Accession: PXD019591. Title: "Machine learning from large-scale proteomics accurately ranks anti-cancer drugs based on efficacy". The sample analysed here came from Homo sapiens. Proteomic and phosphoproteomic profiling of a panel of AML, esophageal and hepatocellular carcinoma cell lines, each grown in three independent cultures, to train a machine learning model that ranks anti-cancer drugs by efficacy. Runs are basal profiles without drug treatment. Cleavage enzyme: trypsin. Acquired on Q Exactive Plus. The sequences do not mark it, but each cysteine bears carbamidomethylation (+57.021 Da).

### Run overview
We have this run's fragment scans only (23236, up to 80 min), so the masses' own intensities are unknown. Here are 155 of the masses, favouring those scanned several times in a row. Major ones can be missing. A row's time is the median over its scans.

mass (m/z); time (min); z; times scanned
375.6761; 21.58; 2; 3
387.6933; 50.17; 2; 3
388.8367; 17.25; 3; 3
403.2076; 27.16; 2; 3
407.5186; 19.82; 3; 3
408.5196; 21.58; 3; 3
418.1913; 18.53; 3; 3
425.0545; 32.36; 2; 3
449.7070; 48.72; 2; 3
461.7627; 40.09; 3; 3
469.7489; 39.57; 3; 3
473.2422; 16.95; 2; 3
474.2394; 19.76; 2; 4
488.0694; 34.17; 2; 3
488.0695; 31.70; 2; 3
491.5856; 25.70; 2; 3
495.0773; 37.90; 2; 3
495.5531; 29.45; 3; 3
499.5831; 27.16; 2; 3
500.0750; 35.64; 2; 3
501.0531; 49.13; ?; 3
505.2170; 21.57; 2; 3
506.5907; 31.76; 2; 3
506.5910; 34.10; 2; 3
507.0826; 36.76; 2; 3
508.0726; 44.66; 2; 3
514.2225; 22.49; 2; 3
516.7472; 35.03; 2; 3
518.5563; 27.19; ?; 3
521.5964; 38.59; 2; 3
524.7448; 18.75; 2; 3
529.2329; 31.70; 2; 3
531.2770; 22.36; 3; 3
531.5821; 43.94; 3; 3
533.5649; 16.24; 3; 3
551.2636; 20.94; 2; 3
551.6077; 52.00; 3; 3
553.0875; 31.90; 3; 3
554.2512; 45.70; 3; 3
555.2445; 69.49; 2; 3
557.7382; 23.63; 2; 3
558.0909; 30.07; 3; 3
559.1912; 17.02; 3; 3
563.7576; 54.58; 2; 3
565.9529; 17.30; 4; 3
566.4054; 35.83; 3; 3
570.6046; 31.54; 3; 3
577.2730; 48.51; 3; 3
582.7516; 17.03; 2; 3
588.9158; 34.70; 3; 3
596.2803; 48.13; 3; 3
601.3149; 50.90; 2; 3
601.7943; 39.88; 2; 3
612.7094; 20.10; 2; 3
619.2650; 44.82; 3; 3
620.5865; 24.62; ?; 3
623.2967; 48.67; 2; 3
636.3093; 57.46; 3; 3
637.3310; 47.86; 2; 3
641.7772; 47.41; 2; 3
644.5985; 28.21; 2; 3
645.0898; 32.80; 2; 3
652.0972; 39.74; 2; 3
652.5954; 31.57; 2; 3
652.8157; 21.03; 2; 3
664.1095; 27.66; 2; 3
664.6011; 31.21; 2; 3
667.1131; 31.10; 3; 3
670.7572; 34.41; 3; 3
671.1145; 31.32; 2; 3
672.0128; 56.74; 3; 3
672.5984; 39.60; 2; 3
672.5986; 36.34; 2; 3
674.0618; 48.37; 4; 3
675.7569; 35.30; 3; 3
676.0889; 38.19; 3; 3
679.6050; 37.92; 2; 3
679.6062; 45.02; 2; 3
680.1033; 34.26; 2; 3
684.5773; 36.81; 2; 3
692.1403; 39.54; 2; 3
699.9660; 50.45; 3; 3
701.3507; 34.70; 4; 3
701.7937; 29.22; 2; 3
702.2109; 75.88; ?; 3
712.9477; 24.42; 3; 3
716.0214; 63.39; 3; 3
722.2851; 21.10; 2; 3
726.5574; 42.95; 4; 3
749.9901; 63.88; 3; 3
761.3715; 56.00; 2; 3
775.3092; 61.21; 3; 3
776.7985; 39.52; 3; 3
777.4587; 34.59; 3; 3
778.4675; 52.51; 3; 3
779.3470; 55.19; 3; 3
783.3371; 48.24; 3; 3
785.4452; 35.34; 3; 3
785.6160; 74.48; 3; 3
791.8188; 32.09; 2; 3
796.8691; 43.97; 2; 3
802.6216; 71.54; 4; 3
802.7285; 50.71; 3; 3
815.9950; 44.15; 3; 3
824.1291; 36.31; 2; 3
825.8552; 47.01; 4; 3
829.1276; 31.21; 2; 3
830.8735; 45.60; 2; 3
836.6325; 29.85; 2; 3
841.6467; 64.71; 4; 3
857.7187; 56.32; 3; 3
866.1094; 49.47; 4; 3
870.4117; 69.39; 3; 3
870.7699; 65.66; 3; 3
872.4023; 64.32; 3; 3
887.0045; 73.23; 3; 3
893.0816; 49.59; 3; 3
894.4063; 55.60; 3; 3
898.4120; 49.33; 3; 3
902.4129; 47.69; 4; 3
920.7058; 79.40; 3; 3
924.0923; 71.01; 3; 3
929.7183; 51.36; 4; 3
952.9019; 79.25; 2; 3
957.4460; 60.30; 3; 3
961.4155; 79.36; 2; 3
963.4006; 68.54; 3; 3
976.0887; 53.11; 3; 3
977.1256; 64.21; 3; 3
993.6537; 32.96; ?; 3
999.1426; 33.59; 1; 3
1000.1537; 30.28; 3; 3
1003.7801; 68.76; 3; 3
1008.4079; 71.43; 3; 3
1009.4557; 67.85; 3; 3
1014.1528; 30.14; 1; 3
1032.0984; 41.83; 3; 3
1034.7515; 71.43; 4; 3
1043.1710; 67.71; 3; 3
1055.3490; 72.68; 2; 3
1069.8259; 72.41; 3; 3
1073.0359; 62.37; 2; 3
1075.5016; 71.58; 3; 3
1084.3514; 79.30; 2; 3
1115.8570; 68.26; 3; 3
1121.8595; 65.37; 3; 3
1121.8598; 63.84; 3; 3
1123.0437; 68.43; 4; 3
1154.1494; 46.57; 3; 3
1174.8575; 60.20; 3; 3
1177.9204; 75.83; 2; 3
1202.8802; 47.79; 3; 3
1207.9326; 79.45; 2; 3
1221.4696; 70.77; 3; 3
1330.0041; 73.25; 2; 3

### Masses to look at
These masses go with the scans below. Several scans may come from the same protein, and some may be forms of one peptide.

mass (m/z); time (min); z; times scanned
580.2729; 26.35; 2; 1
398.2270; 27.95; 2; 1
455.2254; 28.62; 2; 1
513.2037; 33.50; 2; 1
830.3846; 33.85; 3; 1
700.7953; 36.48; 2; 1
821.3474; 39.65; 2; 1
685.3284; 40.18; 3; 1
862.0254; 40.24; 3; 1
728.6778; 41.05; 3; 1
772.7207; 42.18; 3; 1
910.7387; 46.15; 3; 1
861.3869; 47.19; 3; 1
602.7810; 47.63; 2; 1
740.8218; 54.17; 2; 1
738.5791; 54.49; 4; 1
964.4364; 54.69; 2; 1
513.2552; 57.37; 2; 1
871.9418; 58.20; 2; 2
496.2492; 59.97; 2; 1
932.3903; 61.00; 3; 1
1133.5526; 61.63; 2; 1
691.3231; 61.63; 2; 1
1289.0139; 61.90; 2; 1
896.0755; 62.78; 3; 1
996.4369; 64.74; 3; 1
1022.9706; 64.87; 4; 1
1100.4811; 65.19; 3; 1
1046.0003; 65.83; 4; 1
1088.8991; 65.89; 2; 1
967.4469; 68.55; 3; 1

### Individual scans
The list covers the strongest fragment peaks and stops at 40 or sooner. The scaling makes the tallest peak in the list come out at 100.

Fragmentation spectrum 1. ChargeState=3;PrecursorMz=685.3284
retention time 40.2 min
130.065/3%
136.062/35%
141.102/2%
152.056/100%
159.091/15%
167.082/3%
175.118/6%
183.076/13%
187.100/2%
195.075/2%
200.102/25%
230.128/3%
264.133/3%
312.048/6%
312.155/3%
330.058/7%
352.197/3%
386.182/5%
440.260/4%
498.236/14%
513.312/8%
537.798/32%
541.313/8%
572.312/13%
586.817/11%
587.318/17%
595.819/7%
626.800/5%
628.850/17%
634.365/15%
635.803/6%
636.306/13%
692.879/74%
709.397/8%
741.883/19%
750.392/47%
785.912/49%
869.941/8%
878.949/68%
Candidate: AQWADGAIS[Phospho]PNGHRPQLR, 99%
From: WASH complex subunit 2C (WASHC2C, Q9Y4E1) (or a close relative)
Fragment assignments:
159.091 immonium W
175.118 y1
183.076 b2-NH3
200.102 b2
386.182 b3
513.312 y4
537.798 y9(2+)
572.312 y10-H3PO4(2+)
628.850 y11-H3PO4(2+)
692.879 y13-H3PO4(2+)
750.392 y14-H3PO4(2+)
785.912 y15-H3PO4(2+)
878.949 y16-H3PO4(2+)

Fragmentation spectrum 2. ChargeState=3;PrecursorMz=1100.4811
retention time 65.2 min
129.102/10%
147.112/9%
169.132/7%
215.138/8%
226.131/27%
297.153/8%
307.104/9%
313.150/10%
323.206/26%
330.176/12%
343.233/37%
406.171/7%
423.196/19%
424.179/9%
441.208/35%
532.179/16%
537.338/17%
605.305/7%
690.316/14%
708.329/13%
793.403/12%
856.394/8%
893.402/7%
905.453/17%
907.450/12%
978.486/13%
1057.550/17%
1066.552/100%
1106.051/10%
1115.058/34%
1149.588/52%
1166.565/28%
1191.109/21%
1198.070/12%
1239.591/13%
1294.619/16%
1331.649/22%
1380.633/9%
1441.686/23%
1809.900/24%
Candidate: unknown

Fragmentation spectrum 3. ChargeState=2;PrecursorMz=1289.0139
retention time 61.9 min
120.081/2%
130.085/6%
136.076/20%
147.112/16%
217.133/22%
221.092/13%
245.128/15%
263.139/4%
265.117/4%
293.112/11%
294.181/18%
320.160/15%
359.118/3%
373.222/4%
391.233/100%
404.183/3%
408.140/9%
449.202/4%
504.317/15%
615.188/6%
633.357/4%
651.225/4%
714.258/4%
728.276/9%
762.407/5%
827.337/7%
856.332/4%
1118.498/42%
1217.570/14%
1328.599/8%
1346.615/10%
Candidate: YGVYEDENYEVGS[Phospho]DDEEIPFK, 99%
From: E3 ubiquitin-protein ligase RNF113A (RNF113A, O15541)
Fragment assignments:
120.081 immonium F
130.085 y1-NH3
136.076 immonium Y
147.112 y1
217.133 int. PF-CO
221.092 b2
245.128 int. PF
263.139 int. VY
265.117 int. YE-CO
293.112 int. YE
294.181 y2
320.160 b3
359.118 int. DEN
373.222 y3-H2O
391.233 y3
408.140 int. YED
449.202 int. GVYE
504.317 y4
633.357 y5
762.407 y6
856.332 b7
1118.498 y10-H3PO4
1217.570 y11-H3PO4
1346.615 y12-H3PO4

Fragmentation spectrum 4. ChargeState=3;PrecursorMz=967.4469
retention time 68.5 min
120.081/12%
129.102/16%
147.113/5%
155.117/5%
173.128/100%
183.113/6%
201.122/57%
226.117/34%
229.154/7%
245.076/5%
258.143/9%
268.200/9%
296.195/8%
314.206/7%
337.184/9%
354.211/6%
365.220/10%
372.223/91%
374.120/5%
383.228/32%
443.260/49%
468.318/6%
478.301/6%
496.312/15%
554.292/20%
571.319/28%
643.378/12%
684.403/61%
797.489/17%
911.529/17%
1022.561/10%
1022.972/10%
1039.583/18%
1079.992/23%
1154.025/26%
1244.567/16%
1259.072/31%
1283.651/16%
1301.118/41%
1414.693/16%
Candidate: TVLS[Phospho]LFDEEEDKMEDQNIIQAPQK, 98%
From: WASH complex subunit 2C (WASHC2C, Q9Y4E1) (or a close relative)
Fragment assignments:
120.081 immonium F
129.102 y1-H2O
147.113 y1
173.128 a2
183.113 b2-H2O
201.122 b2
226.117 int. PQ
245.076 int. DE
258.143 y2-NH3
296.195 b3-H2O
314.206 b3
354.211 y3-H2O
372.223 y3
374.120 int. DEE
383.228 b4-H3PO4
443.260 y4
496.312 b5-H3PO4
554.292 y5-NH3
571.319 y5
643.378 b6-H3PO4
684.403 y6
797.489 y7
911.529 y8
1022.561 y9-NH3
1022.972 y17(2+)
1039.583 y9
1154.025 y19(2+)
1283.651 y11
1414.693 y12

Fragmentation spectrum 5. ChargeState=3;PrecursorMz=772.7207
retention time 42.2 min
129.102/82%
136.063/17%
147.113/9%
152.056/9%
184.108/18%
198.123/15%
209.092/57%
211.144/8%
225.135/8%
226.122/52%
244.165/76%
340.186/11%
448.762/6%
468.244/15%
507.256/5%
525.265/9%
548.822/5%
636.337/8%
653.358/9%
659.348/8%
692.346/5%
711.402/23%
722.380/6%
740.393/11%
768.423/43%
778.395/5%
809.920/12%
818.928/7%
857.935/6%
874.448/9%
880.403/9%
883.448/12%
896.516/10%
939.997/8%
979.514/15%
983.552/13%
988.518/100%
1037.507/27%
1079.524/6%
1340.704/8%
Candidate: NKPLEQS[Phospho]VEDLSKGPPSSVPK, 99%
From: Isoform 2 of Formin-like protein 1 (FMNL1, O95466-2) (or a close relative)
Fragment assignments:
129.102 y1-H2O
147.113 y1
211.144 int. PL
225.135 b2-H2O
244.165 y2
340.186 int. PLE
448.762 y9(2+)
468.244 int. PLEQ
548.822 y11(2+)
711.402 y7
768.423 y8
818.928 y16-H3PO4(2+)
883.448 y17-H3PO4(2+)
896.516 y9
939.997 y18-H3PO4(2+)
983.552 y10
988.518 y19-H3PO4(2+)
1037.507 y19(2+)
1340.704 y13

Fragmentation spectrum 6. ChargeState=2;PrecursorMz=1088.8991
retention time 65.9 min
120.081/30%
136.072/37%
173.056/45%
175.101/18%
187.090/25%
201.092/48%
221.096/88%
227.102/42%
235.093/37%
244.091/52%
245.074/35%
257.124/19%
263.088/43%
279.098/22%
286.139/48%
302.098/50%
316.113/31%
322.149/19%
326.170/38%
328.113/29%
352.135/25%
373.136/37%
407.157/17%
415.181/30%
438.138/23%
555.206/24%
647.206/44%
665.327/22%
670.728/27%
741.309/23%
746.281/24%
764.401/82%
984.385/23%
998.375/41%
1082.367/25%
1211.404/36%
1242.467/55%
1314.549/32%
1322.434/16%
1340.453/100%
Candidate: ALGGEDS[Phospho]ENEEELGDEAMMA, 90%
From: Myb-binding protein 1A (MYBBP1A, Q9BQG0)
Fragment assignments:
221.096 y2
244.091 int. GGE
286.139 int. LGD
302.098 int. GED
316.113 int. DEA
352.135 y3
373.136 int. ENE
415.181 int. ELGD
741.309 b8-H3PO4
984.385 b10-H3PO4
1082.367 b10
1211.404 b11
1242.467 b12-H3PO4
1322.434 b12-H2O
1340.453 b12

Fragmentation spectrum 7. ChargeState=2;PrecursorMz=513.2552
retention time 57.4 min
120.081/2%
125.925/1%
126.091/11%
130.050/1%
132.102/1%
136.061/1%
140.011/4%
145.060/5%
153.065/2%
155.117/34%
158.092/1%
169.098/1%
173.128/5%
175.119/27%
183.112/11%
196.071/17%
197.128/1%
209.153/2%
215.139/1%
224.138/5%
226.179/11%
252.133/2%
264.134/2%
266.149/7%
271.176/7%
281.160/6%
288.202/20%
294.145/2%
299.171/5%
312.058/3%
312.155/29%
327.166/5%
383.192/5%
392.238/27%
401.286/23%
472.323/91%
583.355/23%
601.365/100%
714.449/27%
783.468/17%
Candidate: GSS[Phospho]LEALLR, 99%
From: Zinc finger protein ubi-d4 (DPF2, Q92785)
Fragment assignments:
145.060 b2
158.092 y1-NH3
175.119 y1
271.176 y2-NH3
288.202 y2
312.058 b3
327.166 b4-H3PO4
392.238 y7-H3PO4(2+)
401.286 y3
472.323 y4
583.355 y5-H2O
601.365 y5
714.449 y6
783.468 y7-H3PO4

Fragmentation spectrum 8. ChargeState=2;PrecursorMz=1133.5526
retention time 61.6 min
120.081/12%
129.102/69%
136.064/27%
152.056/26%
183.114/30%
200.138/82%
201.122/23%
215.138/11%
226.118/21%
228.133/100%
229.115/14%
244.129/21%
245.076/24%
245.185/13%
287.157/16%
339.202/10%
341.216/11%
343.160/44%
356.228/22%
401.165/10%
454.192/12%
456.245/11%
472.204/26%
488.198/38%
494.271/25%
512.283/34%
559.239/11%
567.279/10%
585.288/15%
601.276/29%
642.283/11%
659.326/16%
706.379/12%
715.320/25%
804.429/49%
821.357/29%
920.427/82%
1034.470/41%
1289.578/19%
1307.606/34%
Candidate: KINSS[Phospho]PNVNTTASGVEDLNII, 75%; KINS[Phospho]SPNVNTTASGVEDLNII, 15%
These differ only in where the modification sits.
From: General transcription factor II-I (GTF2I, P78347)
Fragment assignments for the first candidate:
226.118 int. SGV-H2O
244.129 int. SGV
245.185 y2
339.202 b3-NH3
341.216 y3-H2O
343.160 int. DLN
356.228 b3
401.165 int. GVED
456.245 int. DLNI
472.204 int. EDLN
512.283 b5-H3PO4
821.357 b7
920.427 b8
1034.470 b9
1289.578 b12-H2O
1307.606 b12

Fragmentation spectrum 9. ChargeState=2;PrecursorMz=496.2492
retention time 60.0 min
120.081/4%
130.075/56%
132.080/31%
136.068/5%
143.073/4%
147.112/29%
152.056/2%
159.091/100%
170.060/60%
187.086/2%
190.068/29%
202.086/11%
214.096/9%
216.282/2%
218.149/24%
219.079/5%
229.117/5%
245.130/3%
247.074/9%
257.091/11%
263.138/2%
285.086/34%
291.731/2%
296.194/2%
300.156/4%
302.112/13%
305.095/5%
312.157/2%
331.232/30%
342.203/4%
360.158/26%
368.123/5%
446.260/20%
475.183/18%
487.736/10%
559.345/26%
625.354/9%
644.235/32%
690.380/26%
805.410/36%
Candidate: WDMLDLAK, 99%
From: Nuclear autoantigenic sperm protein (NASP, P49321)
Fragment assignments:
147.112 y1
159.091 immonium W
218.149 y2
219.079 int. DM-CO
229.117 int. LD
245.130 int. ML
247.074 int. DM
300.156 int. DLA
302.112 b2
331.232 y3
342.203 int. LDL
360.158 int. DML
446.260 y4
475.183 int. DMLD
487.736 precursor-NH3(2+)
559.345 y5
690.380 y6
805.410 y7

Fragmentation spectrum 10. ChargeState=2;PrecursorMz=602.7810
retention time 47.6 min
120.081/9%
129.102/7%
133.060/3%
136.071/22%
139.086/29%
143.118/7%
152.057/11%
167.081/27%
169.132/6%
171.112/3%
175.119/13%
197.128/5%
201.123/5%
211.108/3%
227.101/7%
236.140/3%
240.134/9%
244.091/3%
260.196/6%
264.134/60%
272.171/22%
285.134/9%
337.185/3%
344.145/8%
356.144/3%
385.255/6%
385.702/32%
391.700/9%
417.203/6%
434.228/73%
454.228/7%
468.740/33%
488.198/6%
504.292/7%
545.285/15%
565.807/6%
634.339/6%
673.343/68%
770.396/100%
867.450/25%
Candidate: GLS[Phospho]PPQCLPR, 99%
From: SAM and SH3 domain-containing protein 1 (SASH1, O94885)
Fragment assignments:
143.118 a2
171.112 b2
175.119 y1
240.134 b3-H3PO4
272.171 y2
337.185 b4-H3PO4
385.255 y3
385.702 y6(2+)
434.228 y7(2+)
468.740 y8-H3PO4(2+)
545.285 y4
673.343 y5
770.396 y6
867.450 y7

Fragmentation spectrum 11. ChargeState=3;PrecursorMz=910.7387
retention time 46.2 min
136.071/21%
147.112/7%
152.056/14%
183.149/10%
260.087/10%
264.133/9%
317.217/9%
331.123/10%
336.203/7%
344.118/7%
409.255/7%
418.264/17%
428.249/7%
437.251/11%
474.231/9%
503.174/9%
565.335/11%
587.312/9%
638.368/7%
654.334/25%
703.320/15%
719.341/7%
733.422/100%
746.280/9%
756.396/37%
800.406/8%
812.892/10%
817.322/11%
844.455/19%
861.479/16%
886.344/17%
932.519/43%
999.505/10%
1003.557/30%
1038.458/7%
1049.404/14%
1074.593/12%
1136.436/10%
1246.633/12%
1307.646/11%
Candidate: VVHAS[Phospho]GDASYSAGDSGDAAAQPAFTGIK, 90%
From: Band 4.1-like protein 3 (EPB41L3, Q9Y2J2)
Fragment assignments:
147.112 y1
260.087 int. GDS
317.217 y3
331.123 int. GDAS
336.203 b3
418.264 y4
474.231 int. PAFTG
565.335 y5
719.341 b8-H3PO4
733.422 y7
746.280 b7
817.322 b8
844.455 y8-NH3
861.479 y8
886.344 b9-H2O
932.519 y9
1003.557 y10
1049.404 b10-H2O
1074.593 y11
1136.436 b11-H2O
1246.633 y13

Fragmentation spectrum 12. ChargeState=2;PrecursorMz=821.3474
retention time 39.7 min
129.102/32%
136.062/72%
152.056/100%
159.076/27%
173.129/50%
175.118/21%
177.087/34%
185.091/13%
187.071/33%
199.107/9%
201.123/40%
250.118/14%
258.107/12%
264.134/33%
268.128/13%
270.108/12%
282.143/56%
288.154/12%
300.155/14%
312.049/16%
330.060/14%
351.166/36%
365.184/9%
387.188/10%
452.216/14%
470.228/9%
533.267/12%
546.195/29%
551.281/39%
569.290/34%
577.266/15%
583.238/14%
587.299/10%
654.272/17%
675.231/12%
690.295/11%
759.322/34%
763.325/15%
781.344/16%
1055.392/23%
Candidate: TVSPTTPTS[Phospho]PTEGEAS, 80%; something else, 20%
From: Cytoplasmic dynein 1 light intermediate chain 1 (DYNC1LI1, Q9Y6G9), if the peptide is right
Fragment assignments:
159.076 y2-H2O
173.129 a2
177.087 y2
201.123 b2
258.107 int. GEA
282.143 int. PTT-H2O
288.154 b3
300.155 int. PTT
387.188 int. SPTT
569.290 b6-H2O
587.299 b6
690.295 y7
759.322 y8-H3PO4
1055.392 y10

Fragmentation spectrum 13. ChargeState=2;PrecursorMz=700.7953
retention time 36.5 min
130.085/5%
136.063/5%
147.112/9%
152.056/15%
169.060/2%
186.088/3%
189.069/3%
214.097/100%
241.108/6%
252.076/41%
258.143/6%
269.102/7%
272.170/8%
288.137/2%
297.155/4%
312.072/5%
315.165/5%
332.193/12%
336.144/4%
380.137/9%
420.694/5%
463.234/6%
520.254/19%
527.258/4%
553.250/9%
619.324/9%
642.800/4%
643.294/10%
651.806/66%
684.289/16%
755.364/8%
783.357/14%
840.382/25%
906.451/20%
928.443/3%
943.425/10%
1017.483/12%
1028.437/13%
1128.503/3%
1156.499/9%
Candidate: no confident match

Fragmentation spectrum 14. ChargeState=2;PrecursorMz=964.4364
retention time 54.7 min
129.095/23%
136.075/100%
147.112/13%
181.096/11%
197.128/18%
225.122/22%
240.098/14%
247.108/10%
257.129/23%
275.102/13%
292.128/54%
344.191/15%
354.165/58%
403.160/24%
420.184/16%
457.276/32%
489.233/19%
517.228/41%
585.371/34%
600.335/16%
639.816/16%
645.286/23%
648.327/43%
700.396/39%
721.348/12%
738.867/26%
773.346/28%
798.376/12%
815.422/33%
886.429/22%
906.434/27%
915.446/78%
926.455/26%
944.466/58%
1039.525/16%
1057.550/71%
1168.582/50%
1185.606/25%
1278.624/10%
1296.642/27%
Candidate: [Gln->pyro-Glu]-QLEYQQLEDDKLS[Phospho]QK, 99%
From: Band 4.1-like protein 3 (EPB41L3, Q9Y2J2)
Fragment assignments:
136.075 immonium Y
147.112 y1
197.128 a2
225.122 b2
292.128 int. YQ
344.191 y3-H3PO4
354.165 b3
420.184 int. YQQ
457.276 y4-H3PO4
489.233 a4
517.228 b4
585.371 y5-H3PO4
645.286 b5
700.396 y6-H3PO4
738.867 y12-H3PO4(2+)
773.346 b6
798.376 y6
815.422 y7-H3PO4
886.429 b7
915.446 precursor-H3PO4(2+)
944.466 y8-H3PO4
1057.550 y9-H3PO4
1185.606 y10-H3PO4

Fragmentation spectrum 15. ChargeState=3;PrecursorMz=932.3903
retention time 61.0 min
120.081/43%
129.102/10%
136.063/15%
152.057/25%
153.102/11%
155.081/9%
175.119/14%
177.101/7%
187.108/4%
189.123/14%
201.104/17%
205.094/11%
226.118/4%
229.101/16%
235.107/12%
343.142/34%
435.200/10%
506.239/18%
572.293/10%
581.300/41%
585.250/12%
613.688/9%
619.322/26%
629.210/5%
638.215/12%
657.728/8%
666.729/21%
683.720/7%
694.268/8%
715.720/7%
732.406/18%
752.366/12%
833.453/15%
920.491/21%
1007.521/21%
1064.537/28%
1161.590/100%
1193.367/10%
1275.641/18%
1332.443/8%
Candidate: SDS[Phospho]TNSEDNYVPMNPGSSTLLAMER, 25%; SDSTNS[Phospho]EDNYVPMNPGSSTLLAMER, 25%; S[Phospho]DSTNSEDNYVPMNPGSSTLLAMER, 20%; SDSTNSEDNY[Phospho]VPMNPGSSTLLAMER, 15%; something else, 15%
These differ only in where the modification sits.
From: GRB2-associated-binding protein 2 (GAB2, Q9UQC2)
Fragment assignments for the first candidate:
155.081 int. PG
175.119 y1
201.104 int. PM-CO
229.101 int. PM
343.142 int. PMN
435.200 y3
506.239 y4
572.293 y11-H2O(2+)
581.300 y11(2+)
619.322 y5
732.406 y6
752.366 y14(2+)
833.453 y7
920.491 y8
1007.521 y9
1064.537 y10
1161.590 y11
1193.367 b10
1275.641 y12

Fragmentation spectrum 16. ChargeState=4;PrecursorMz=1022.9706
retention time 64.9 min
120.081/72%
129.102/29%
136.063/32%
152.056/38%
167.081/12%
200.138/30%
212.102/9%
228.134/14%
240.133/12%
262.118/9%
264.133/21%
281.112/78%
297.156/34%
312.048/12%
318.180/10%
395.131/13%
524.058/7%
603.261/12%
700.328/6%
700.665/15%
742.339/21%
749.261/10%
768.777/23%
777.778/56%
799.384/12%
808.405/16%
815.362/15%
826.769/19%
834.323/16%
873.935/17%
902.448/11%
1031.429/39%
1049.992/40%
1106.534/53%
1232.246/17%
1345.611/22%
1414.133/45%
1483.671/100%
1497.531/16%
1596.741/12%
Candidate: NLS[Phospho]PPSMVVQKPDYLNDFTHEIPNIQTDSYESMAK, 60%; something else, 40%
From: Zinc finger protein Pegasus (IKZF5, Q9H5V7), if the peptide is right
Fragment assignments:
120.081 immonium F
129.102 y1-H2O
200.138 a2
228.134 b2
297.156 b3-H3PO4
395.131 b3
742.339 y13(2+)
808.405 b8-H3PO4
815.362 y7
1031.429 y9
1232.246 y32(3+)
1483.671 y13
1596.741 y14

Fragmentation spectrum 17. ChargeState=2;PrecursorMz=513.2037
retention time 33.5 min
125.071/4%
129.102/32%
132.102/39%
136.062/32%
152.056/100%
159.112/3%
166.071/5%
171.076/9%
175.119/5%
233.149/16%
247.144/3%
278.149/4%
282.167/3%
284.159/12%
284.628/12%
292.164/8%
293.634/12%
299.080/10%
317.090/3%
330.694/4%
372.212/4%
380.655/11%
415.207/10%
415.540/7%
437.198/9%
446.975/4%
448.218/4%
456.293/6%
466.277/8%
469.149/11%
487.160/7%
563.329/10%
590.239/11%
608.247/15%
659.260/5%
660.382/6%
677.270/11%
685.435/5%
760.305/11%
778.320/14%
Candidate: KYS[Phospho]SCSTI, 60%; KYSS[Phospho]CSTI, 35%
These differ only in where the modification sits.
From: Cyclin-Y (CCNY, Q8ND76) (or a close relative)
Fragment assignments for the first candidate:
132.102 y1
233.149 y2
292.164 b2
448.218 b4-H3PO4
608.247 b5-H3PO4

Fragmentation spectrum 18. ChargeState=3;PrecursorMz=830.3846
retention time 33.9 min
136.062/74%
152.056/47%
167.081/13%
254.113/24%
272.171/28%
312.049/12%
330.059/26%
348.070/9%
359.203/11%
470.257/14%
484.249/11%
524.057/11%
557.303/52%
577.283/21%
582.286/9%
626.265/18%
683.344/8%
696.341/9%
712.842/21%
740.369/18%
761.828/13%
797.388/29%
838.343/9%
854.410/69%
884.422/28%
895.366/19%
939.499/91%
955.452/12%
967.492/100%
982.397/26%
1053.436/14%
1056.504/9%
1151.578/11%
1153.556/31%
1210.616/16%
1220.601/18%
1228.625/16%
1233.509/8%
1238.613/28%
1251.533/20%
Candidate: ASPRPSSGNIPSSPTASGGGS[Phospho]PTSPR, 99%
From: Bridging integrator 2 (BIN2, Q9UBW5)
Fragment assignments:
272.171 y2
359.203 y3
484.249 b10(2+)
557.303 y5
577.283 y13-H3PO4(2+)
626.265 y13(2+)
683.344 b7
712.842 y16-H3PO4(2+)
740.369 b8
761.828 y16(2+)
797.388 y9-H3PO4
838.343 y8
854.410 b9
884.422 y10-H3PO4
895.366 y9
939.499 a10
955.452 y11-H3PO4
967.492 b10
982.397 y10
1053.436 y11
1056.504 y12-H3PO4
1151.578 b12
1153.556 y13-H3PO4
1210.616 a13
1220.601 b13-H2O
1238.613 b13
1251.533 y13

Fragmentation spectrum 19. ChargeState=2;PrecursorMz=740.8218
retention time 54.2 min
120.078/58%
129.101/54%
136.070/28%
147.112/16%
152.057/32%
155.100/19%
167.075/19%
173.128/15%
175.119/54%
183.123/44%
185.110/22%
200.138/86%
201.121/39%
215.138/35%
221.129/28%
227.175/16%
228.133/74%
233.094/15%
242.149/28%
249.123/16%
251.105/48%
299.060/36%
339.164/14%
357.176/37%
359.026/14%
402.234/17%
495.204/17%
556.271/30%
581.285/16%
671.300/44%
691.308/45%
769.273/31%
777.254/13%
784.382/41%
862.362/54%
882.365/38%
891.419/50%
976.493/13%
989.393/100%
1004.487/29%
Candidate: LVHDS[Phospho]LEDLQMT, 65%; something else, 35%
From: Polyamine-transporting ATPase 13A3 (ATP13A3, Q9H7F0), if the peptide is right
Fragment assignments:
233.094 y2-H2O
251.105 y2
495.204 b8(2+)
891.419 b8-H3PO4
989.393 b8
1004.487 b9-H3PO4

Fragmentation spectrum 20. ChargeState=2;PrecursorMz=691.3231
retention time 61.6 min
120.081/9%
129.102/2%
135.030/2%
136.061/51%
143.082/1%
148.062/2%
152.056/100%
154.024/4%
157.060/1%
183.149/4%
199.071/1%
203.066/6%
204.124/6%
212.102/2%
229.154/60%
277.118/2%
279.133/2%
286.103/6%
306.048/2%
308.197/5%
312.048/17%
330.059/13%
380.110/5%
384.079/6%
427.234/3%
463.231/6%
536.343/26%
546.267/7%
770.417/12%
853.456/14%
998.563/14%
Candidate: SDT[Phospho]PEVHPPLPI, 70%; something else, 30%
From: Histone-lysine N-methyltransferase 2A (KMT2A, Q03164), if the peptide is right
Fragment assignments:
203.066 b2
229.154 y2
286.103 b3-H3PO4
308.197 int. PPL
384.079 b3
463.231 int. PEVH
536.343 y5
998.563 y9

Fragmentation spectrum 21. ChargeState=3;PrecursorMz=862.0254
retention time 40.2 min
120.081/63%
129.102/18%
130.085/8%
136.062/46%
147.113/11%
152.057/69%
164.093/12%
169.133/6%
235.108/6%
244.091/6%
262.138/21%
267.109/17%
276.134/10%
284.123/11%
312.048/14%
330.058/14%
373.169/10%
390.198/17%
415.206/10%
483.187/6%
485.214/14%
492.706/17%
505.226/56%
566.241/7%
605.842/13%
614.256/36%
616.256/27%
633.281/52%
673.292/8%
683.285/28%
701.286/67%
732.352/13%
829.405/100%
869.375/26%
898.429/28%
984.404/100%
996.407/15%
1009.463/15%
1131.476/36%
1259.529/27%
Candidate: AFEHESPADFQNSQS[Phospho]PVQDQDK, 98%
From: RNA-binding protein 6 (RBM6, P78332)
Fragment assignments:
120.081 immonium F
129.102 y1-H2O
130.085 y1-NH3
147.113 y1
244.091 int. QD
262.138 y2
267.109 int. EH
276.134 int. FQ
284.123 int. PAD
373.169 y3-NH3
390.198 y3
415.206 y7(2+)
483.187 int. EHES
485.214 b4
492.706 b9(2+)
505.226 y4
566.241 b10(2+)
614.256 b5
616.256 y5-NH3
633.281 y5
673.292 a6
683.285 b6-H2O
701.286 b6
732.352 y6
829.405 y7
869.375 b8
898.429 y8-H3PO4
984.404 b9
996.407 y8
1131.476 b10
1259.529 b11

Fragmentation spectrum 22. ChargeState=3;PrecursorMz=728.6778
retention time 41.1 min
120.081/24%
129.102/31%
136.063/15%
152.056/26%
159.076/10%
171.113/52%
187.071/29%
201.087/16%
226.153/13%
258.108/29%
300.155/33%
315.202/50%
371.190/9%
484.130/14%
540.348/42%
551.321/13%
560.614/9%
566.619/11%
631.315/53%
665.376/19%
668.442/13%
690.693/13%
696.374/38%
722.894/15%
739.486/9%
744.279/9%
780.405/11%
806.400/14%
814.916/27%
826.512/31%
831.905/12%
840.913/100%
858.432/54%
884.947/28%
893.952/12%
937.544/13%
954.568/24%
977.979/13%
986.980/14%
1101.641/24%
Candidate: LGEASS[Phospho]DDDLFQSAKPKPAK, 95%; LGEAS[Phospho]SDDDLFQSAKPKPAK, 5%
These differ only in where the modification sits.
From: WASH complex subunit 2C (WASHC2C, Q9Y4E1) (or a close relative)
Fragment assignments for the first candidate:
120.081 immonium F
129.102 y1-H2O
159.076 int. AS
171.113 b2
187.071 int. GE
201.087 int. EA
226.153 int. KP
258.108 int. GEA
300.155 b3
315.202 y3
371.190 b4
540.348 y5
551.321 y10(2+)
665.376 y12(2+)
668.442 y6
722.894 y13(2+)
739.486 y7
780.405 y14(2+)
814.916 y15-H3PO4(2+)
826.512 y8
858.432 y16-H3PO4(2+)
893.952 y17-H3PO4(2+)
937.544 y9-NH3
954.568 y9
986.980 y19-H3PO4(2+)
1101.641 y10

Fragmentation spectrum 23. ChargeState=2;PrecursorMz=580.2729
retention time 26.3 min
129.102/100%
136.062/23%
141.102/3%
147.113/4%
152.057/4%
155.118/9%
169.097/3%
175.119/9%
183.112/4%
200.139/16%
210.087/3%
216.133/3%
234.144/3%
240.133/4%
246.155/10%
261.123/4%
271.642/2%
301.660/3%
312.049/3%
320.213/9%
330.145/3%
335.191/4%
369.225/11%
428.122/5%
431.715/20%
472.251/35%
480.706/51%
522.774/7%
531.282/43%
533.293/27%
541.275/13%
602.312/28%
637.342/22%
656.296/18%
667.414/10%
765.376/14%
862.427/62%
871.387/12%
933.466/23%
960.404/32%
Candidate: KAPYS[Phospho]PTTSK, 99%
From: Deubiquitinating protein VCPIP1 (VCPIP1, Q96JH7)
Fragment assignments:
129.102 y1-H2O
141.102 int. AP-CO
147.113 y1
169.097 int. AP
183.112 b2-NH3
200.139 b2
216.133 y2-H2O
234.144 y2
261.123 int. PY
301.660 y6-H3PO4(2+)
335.191 y3
428.122 int. PYS[Phospho]
431.715 y8-H3PO4(2+)
480.706 y8(2+)
531.282 precursor-H3PO4(2+)
533.293 y5
602.312 y6-H3PO4
765.376 y7-H3PO4
862.427 y8-H3PO4
933.466 y9-H3PO4
960.404 y8

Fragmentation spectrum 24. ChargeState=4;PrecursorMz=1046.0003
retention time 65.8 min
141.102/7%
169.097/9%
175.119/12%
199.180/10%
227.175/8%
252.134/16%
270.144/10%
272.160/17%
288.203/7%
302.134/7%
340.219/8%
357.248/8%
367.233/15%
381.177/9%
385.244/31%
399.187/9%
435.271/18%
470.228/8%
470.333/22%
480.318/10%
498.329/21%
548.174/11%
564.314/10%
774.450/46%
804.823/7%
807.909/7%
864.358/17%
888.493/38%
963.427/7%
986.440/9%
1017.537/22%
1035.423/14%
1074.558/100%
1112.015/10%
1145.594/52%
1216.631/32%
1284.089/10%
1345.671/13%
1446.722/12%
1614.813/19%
Candidate: not identified

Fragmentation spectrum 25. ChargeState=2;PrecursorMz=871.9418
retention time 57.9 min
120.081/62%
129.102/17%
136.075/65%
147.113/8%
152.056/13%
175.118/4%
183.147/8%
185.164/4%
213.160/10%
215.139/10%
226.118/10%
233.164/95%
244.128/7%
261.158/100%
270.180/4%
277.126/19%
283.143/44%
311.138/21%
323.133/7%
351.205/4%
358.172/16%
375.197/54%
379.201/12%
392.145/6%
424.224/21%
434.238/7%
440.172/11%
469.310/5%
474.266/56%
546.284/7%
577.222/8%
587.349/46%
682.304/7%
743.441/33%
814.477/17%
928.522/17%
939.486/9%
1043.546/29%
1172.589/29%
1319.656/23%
Candidate: FLYFEDNAGVIVNNK, 99%
From: Large ribosomal subunit protein uL14 (RPL23, P62829)
Fragment assignments:
120.081 immonium F
129.102 y1-H2O
136.075 immonium Y
147.113 y1
185.164 int. VI-CO
213.160 int. VI
233.164 a2
244.128 y2-NH3
261.158 b2
270.180 int. GVI
283.143 int. YF-CO
311.138 int. YF
358.172 y3-NH3
375.197 y3
392.145 int. FED
424.224 b3
474.266 y4
587.349 y5
743.441 y7
814.477 y8
928.522 y9
1043.546 y10
1172.589 y11
1319.656 y12

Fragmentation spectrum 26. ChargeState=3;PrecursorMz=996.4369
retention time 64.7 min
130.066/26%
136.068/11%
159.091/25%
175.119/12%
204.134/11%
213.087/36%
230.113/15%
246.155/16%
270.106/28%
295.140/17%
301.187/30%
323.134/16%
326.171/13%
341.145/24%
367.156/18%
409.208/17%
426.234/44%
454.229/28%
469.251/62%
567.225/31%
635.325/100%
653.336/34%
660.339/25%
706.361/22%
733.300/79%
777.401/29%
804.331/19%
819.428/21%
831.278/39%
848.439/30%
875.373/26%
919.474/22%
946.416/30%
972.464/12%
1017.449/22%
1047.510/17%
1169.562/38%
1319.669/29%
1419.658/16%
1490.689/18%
Candidate: AGPDLPSLPSHALEDEGWAAAAPS[Phospho]PGS[Phospho]AR, 90%
From: Cdc42 effector protein 4 (CDC42EP4, Q9H3Q1)
Fragment assignments:
159.091 immonium W
175.119 y1
213.087 int. PD
246.155 y2
270.106 int. GPD
323.134 b4-H2O
326.171 int. PDL
341.145 b4
367.156 y7-H3PO4(2+)
426.234 a5
454.229 b5
469.251 y5-H3PO4
567.225 y5
733.300 y7-H3PO4
804.331 y8-H3PO4
831.278 y7
848.439 b9
875.373 y9-H3PO4
946.416 y10-H3PO4
972.464 b19(2+)
1017.449 y11-H3PO4

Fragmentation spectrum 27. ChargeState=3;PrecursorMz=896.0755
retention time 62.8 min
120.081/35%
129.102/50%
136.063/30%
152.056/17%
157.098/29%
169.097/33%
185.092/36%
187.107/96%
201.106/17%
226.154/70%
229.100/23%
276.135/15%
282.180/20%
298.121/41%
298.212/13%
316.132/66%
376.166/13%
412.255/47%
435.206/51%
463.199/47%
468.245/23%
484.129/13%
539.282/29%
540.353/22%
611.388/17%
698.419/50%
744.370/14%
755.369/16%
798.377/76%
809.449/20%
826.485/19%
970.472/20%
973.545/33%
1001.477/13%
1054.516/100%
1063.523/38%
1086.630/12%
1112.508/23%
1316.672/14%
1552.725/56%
Candidate: SPMFPALGEAS[Phospho]SDDDLFQSAKPKPA, 50%; SPMFPALGEASS[Phospho]DDDLFQSAKPKPA, 45%
These differ only in where the modification sits.
From: WASH complex subunit 2C (WASHC2C, Q9Y4E1) (or a close relative)
Fragment assignments for the first candidate:
120.081 immonium F
157.098 a2
169.097 y2-H2O
185.092 b2
187.107 y2
201.106 int. PM-CO
226.154 int. KP
229.100 int. PM
276.135 int. FQ
282.180 int. PAL
298.121 b3-H2O
316.132 b3
376.166 int. PMF
412.255 y4
435.206 a4
463.199 b4
468.245 int. PALGE
539.282 int. PALGEA
540.353 y5
611.388 y6
698.419 y7
744.370 b7
809.449 y8-NH3
826.485 y8
973.545 y9
1001.477 b10
1063.523 y21-H3PO4(2+)
1086.630 y10
1112.508 y21(2+)
1316.672 y12

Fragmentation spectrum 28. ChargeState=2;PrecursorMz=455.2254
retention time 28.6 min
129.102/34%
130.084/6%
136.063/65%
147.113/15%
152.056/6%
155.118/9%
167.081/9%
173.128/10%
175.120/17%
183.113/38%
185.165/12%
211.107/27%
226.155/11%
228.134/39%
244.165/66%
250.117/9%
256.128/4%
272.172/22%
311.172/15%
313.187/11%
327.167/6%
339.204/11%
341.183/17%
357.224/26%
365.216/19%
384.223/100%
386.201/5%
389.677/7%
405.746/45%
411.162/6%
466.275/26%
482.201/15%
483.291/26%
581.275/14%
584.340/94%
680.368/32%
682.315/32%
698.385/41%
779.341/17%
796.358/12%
Candidate: LNTVAS[Phospho]PK, 99%
From: Msx2-interacting protein (SPEN, Q96T58)
Fragment assignments:
129.102 y1-H2O
130.084 y1-NH3
147.113 y1
211.107 b2-NH3
226.155 y2-H2O
228.134 b2
244.165 y2
311.172 b3-H2O
313.187 y3-H3PO4
384.223 y4-H3PO4
386.201 int. NTVA
389.677 y7-H2O(2+)
411.162 y3
482.201 y4
483.291 y5-H3PO4
581.275 y5
584.340 y6-H3PO4
682.315 y6
698.385 y7-H3PO4
779.341 y7-NH3
796.358 y7

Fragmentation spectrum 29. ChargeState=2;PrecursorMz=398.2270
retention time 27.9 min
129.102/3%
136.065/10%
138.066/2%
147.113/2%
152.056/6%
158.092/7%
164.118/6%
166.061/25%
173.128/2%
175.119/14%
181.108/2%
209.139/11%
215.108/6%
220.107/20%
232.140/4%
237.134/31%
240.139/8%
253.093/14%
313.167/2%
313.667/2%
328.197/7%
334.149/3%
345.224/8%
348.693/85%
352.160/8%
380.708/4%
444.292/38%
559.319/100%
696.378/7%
Candidate: VHDVLGR, 99%
From: Dipeptidyl peptidase 1 (CTSC, P53634)
Fragment assignments:
158.092 y1-NH3
175.119 y1
209.139 a2
232.140 y2
237.134 b2
253.093 int. HD
328.197 y3-NH3
334.149 b3-H2O
345.224 y3
348.693 y6(2+)
352.160 b3
444.292 y4
559.319 y5
696.378 y6

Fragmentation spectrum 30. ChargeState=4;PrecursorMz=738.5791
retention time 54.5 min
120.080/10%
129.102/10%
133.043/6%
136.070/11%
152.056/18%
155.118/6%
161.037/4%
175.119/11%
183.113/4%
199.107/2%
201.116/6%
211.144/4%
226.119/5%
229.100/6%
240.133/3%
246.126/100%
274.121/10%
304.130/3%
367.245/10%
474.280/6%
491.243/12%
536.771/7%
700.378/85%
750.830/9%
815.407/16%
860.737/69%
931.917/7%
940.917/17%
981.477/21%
Candidate: CLPLRPQEMEVDS[Phospho]EDEKDPEWLR, 90%
From: Polycomb protein SUZ12 (SUZ12, Q15022)
Fragment assignments:
133.043 a1
175.119 y1
211.144 int. LP
226.119 int. PQ
246.126 a2
274.121 b2
367.245 int. PLR
474.280 y3
536.771 y8(2+)
700.378 y5
750.830 y12-H3PO4(2+)
815.407 y6

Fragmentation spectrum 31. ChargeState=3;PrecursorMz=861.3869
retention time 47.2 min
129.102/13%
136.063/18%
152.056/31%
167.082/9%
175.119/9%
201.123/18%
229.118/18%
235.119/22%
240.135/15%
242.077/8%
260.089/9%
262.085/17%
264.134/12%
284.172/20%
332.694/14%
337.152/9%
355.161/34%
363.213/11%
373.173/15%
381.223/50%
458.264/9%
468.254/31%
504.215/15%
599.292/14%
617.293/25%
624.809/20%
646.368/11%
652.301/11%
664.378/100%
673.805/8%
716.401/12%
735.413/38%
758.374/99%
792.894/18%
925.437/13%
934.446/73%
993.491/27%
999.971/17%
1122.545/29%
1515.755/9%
Candidate: LDGSLMGPES[Phospho]PPAQEEEAPVSPHK, 99%
From: Protein KRI1 homolog (KRI1, Q8N9T8)
Fragment assignments:
129.102 y1-H2O
201.123 a2
229.118 b2
235.119 int. PH
242.077 int. DGS-H2O
260.089 int. DGS
284.172 y2
332.694 y6(2+)
355.161 b4-H2O
363.213 y3-H2O
373.173 b4
381.223 y3
468.254 y4
599.292 b6-H2O
617.293 b6
646.368 y6-H2O
664.378 y6
735.413 y7
758.374 y14(2+)
792.894 y15-H3PO4(2+)
934.446 y18-H3PO4(2+)
993.491 y9
999.971 y19-H3PO4(2+)
1122.545 y10
1515.755 y14

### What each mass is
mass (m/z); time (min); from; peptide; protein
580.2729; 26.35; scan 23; KAPYS[Phospho]PTTSK; VCPIP1
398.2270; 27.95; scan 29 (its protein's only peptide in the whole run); VHDVLGR; CTSC (rests on one peptide)
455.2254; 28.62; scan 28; LNTVAS[Phospho]PK; SPEN
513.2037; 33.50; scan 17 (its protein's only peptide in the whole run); KYS[Phospho]SCSTI (site uncertain); CCNY (or a close relative) (rests on one peptide)
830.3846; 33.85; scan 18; ASPRPSSGNIPSSPTASGGGS[Phospho]PTSPR; BIN2
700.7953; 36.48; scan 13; unassigned; -
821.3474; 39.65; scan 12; TVSPTTPTS[Phospho]PTEGEAS (uncertain); DYNC1LI1, if the peptide is right
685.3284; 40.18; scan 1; AQWADGAIS[Phospho]PNGHRPQLR; WASHC2C (or a close relative)
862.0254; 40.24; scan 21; AFEHESPADFQNSQS[Phospho]PVQDQDK; RBM6
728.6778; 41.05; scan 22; LGEASS[Phospho]DDDLFQSAKPKPAK (site uncertain); WASHC2C (or a close relative)
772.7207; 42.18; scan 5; NKPLEQS[Phospho]VEDLSKGPPSSVPK; FMNL1 (or a close relative)
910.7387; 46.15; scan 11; VVHAS[Phospho]GDASYSAGDSGDAAAQPAFTGIK; EPB41L3
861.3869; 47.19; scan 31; LDGSLMGPES[Phospho]PPAQEEEAPVSPHK; KRI1
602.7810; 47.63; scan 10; GLS[Phospho]PPQCLPR; SASH1
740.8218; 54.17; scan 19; LVHDS[Phospho]LEDLQMT (uncertain); ATP13A3, if the peptide is right
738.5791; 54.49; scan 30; CLPLRPQEMEVDS[Phospho]EDEKDPEWLR; SUZ12
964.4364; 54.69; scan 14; [Gln->pyro-Glu]-QLEYQQLEDDKLS[Phospho]QK; EPB41L3
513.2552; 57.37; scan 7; GSS[Phospho]LEALLR; DPF2
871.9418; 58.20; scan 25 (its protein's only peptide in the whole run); FLYFEDNAGVIVNNK; RPL23 (rests on one peptide)
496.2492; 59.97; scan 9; WDMLDLAK; NASP
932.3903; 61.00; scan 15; SDS[Phospho]TNSEDNYVPMNPGSSTLLAMER (site uncertain); GAB2
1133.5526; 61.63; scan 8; KINSS[Phospho]PNVNTTASGVEDLNII (site uncertain); GTF2I
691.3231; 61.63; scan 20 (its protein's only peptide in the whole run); SDT[Phospho]PEVHPPLPI (uncertain); KMT2A, if the peptide is right (rests on one peptide)
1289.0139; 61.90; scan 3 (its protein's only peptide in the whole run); YGVYEDENYEVGS[Phospho]DDEEIPFK; RNF113A (rests on one peptide)
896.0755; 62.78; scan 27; SPMFPALGEAS[Phospho]SDDDLFQSAKPKPA (site uncertain); WASHC2C (or a close relative)
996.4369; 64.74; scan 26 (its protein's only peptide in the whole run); AGPDLPSLPSHALEDEGWAAAAPS[Phospho]PGS[Phospho]AR; CDC42EP4 (rests on one peptide)
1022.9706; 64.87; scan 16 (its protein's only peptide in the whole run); NLS[Phospho]PPSMVVQKPDYLNDFTHEIPNIQTDSYESMAK (uncertain); IKZF5, if the peptide is right (rests on one peptide)
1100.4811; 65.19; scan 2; unassigned; -
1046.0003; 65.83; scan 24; unassigned; -
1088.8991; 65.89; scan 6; ALGGEDS[Phospho]ENEEELGDEAMMA; MYBBP1A
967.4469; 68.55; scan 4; TVLS[Phospho]LFDEEEDKMEDQNIIQAPQK; WASHC2C (or a close relative)

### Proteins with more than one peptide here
- Scans 1, 4, 22 and 27: 4 peptides of WASH complex subunit 2C (WASHC2C, Q9Y4E1). These scans cover residues 799-822, 1067-1084 and 1169-1194 of its 1341 residues. Each could also come from a close relative.
- Scans 11 and 14: 2 peptides of Band 4.1-like protein 3 (EPB41L3, Q9Y2J2). These scans cover residues 76-90 and 863-890 of its 1087 residues.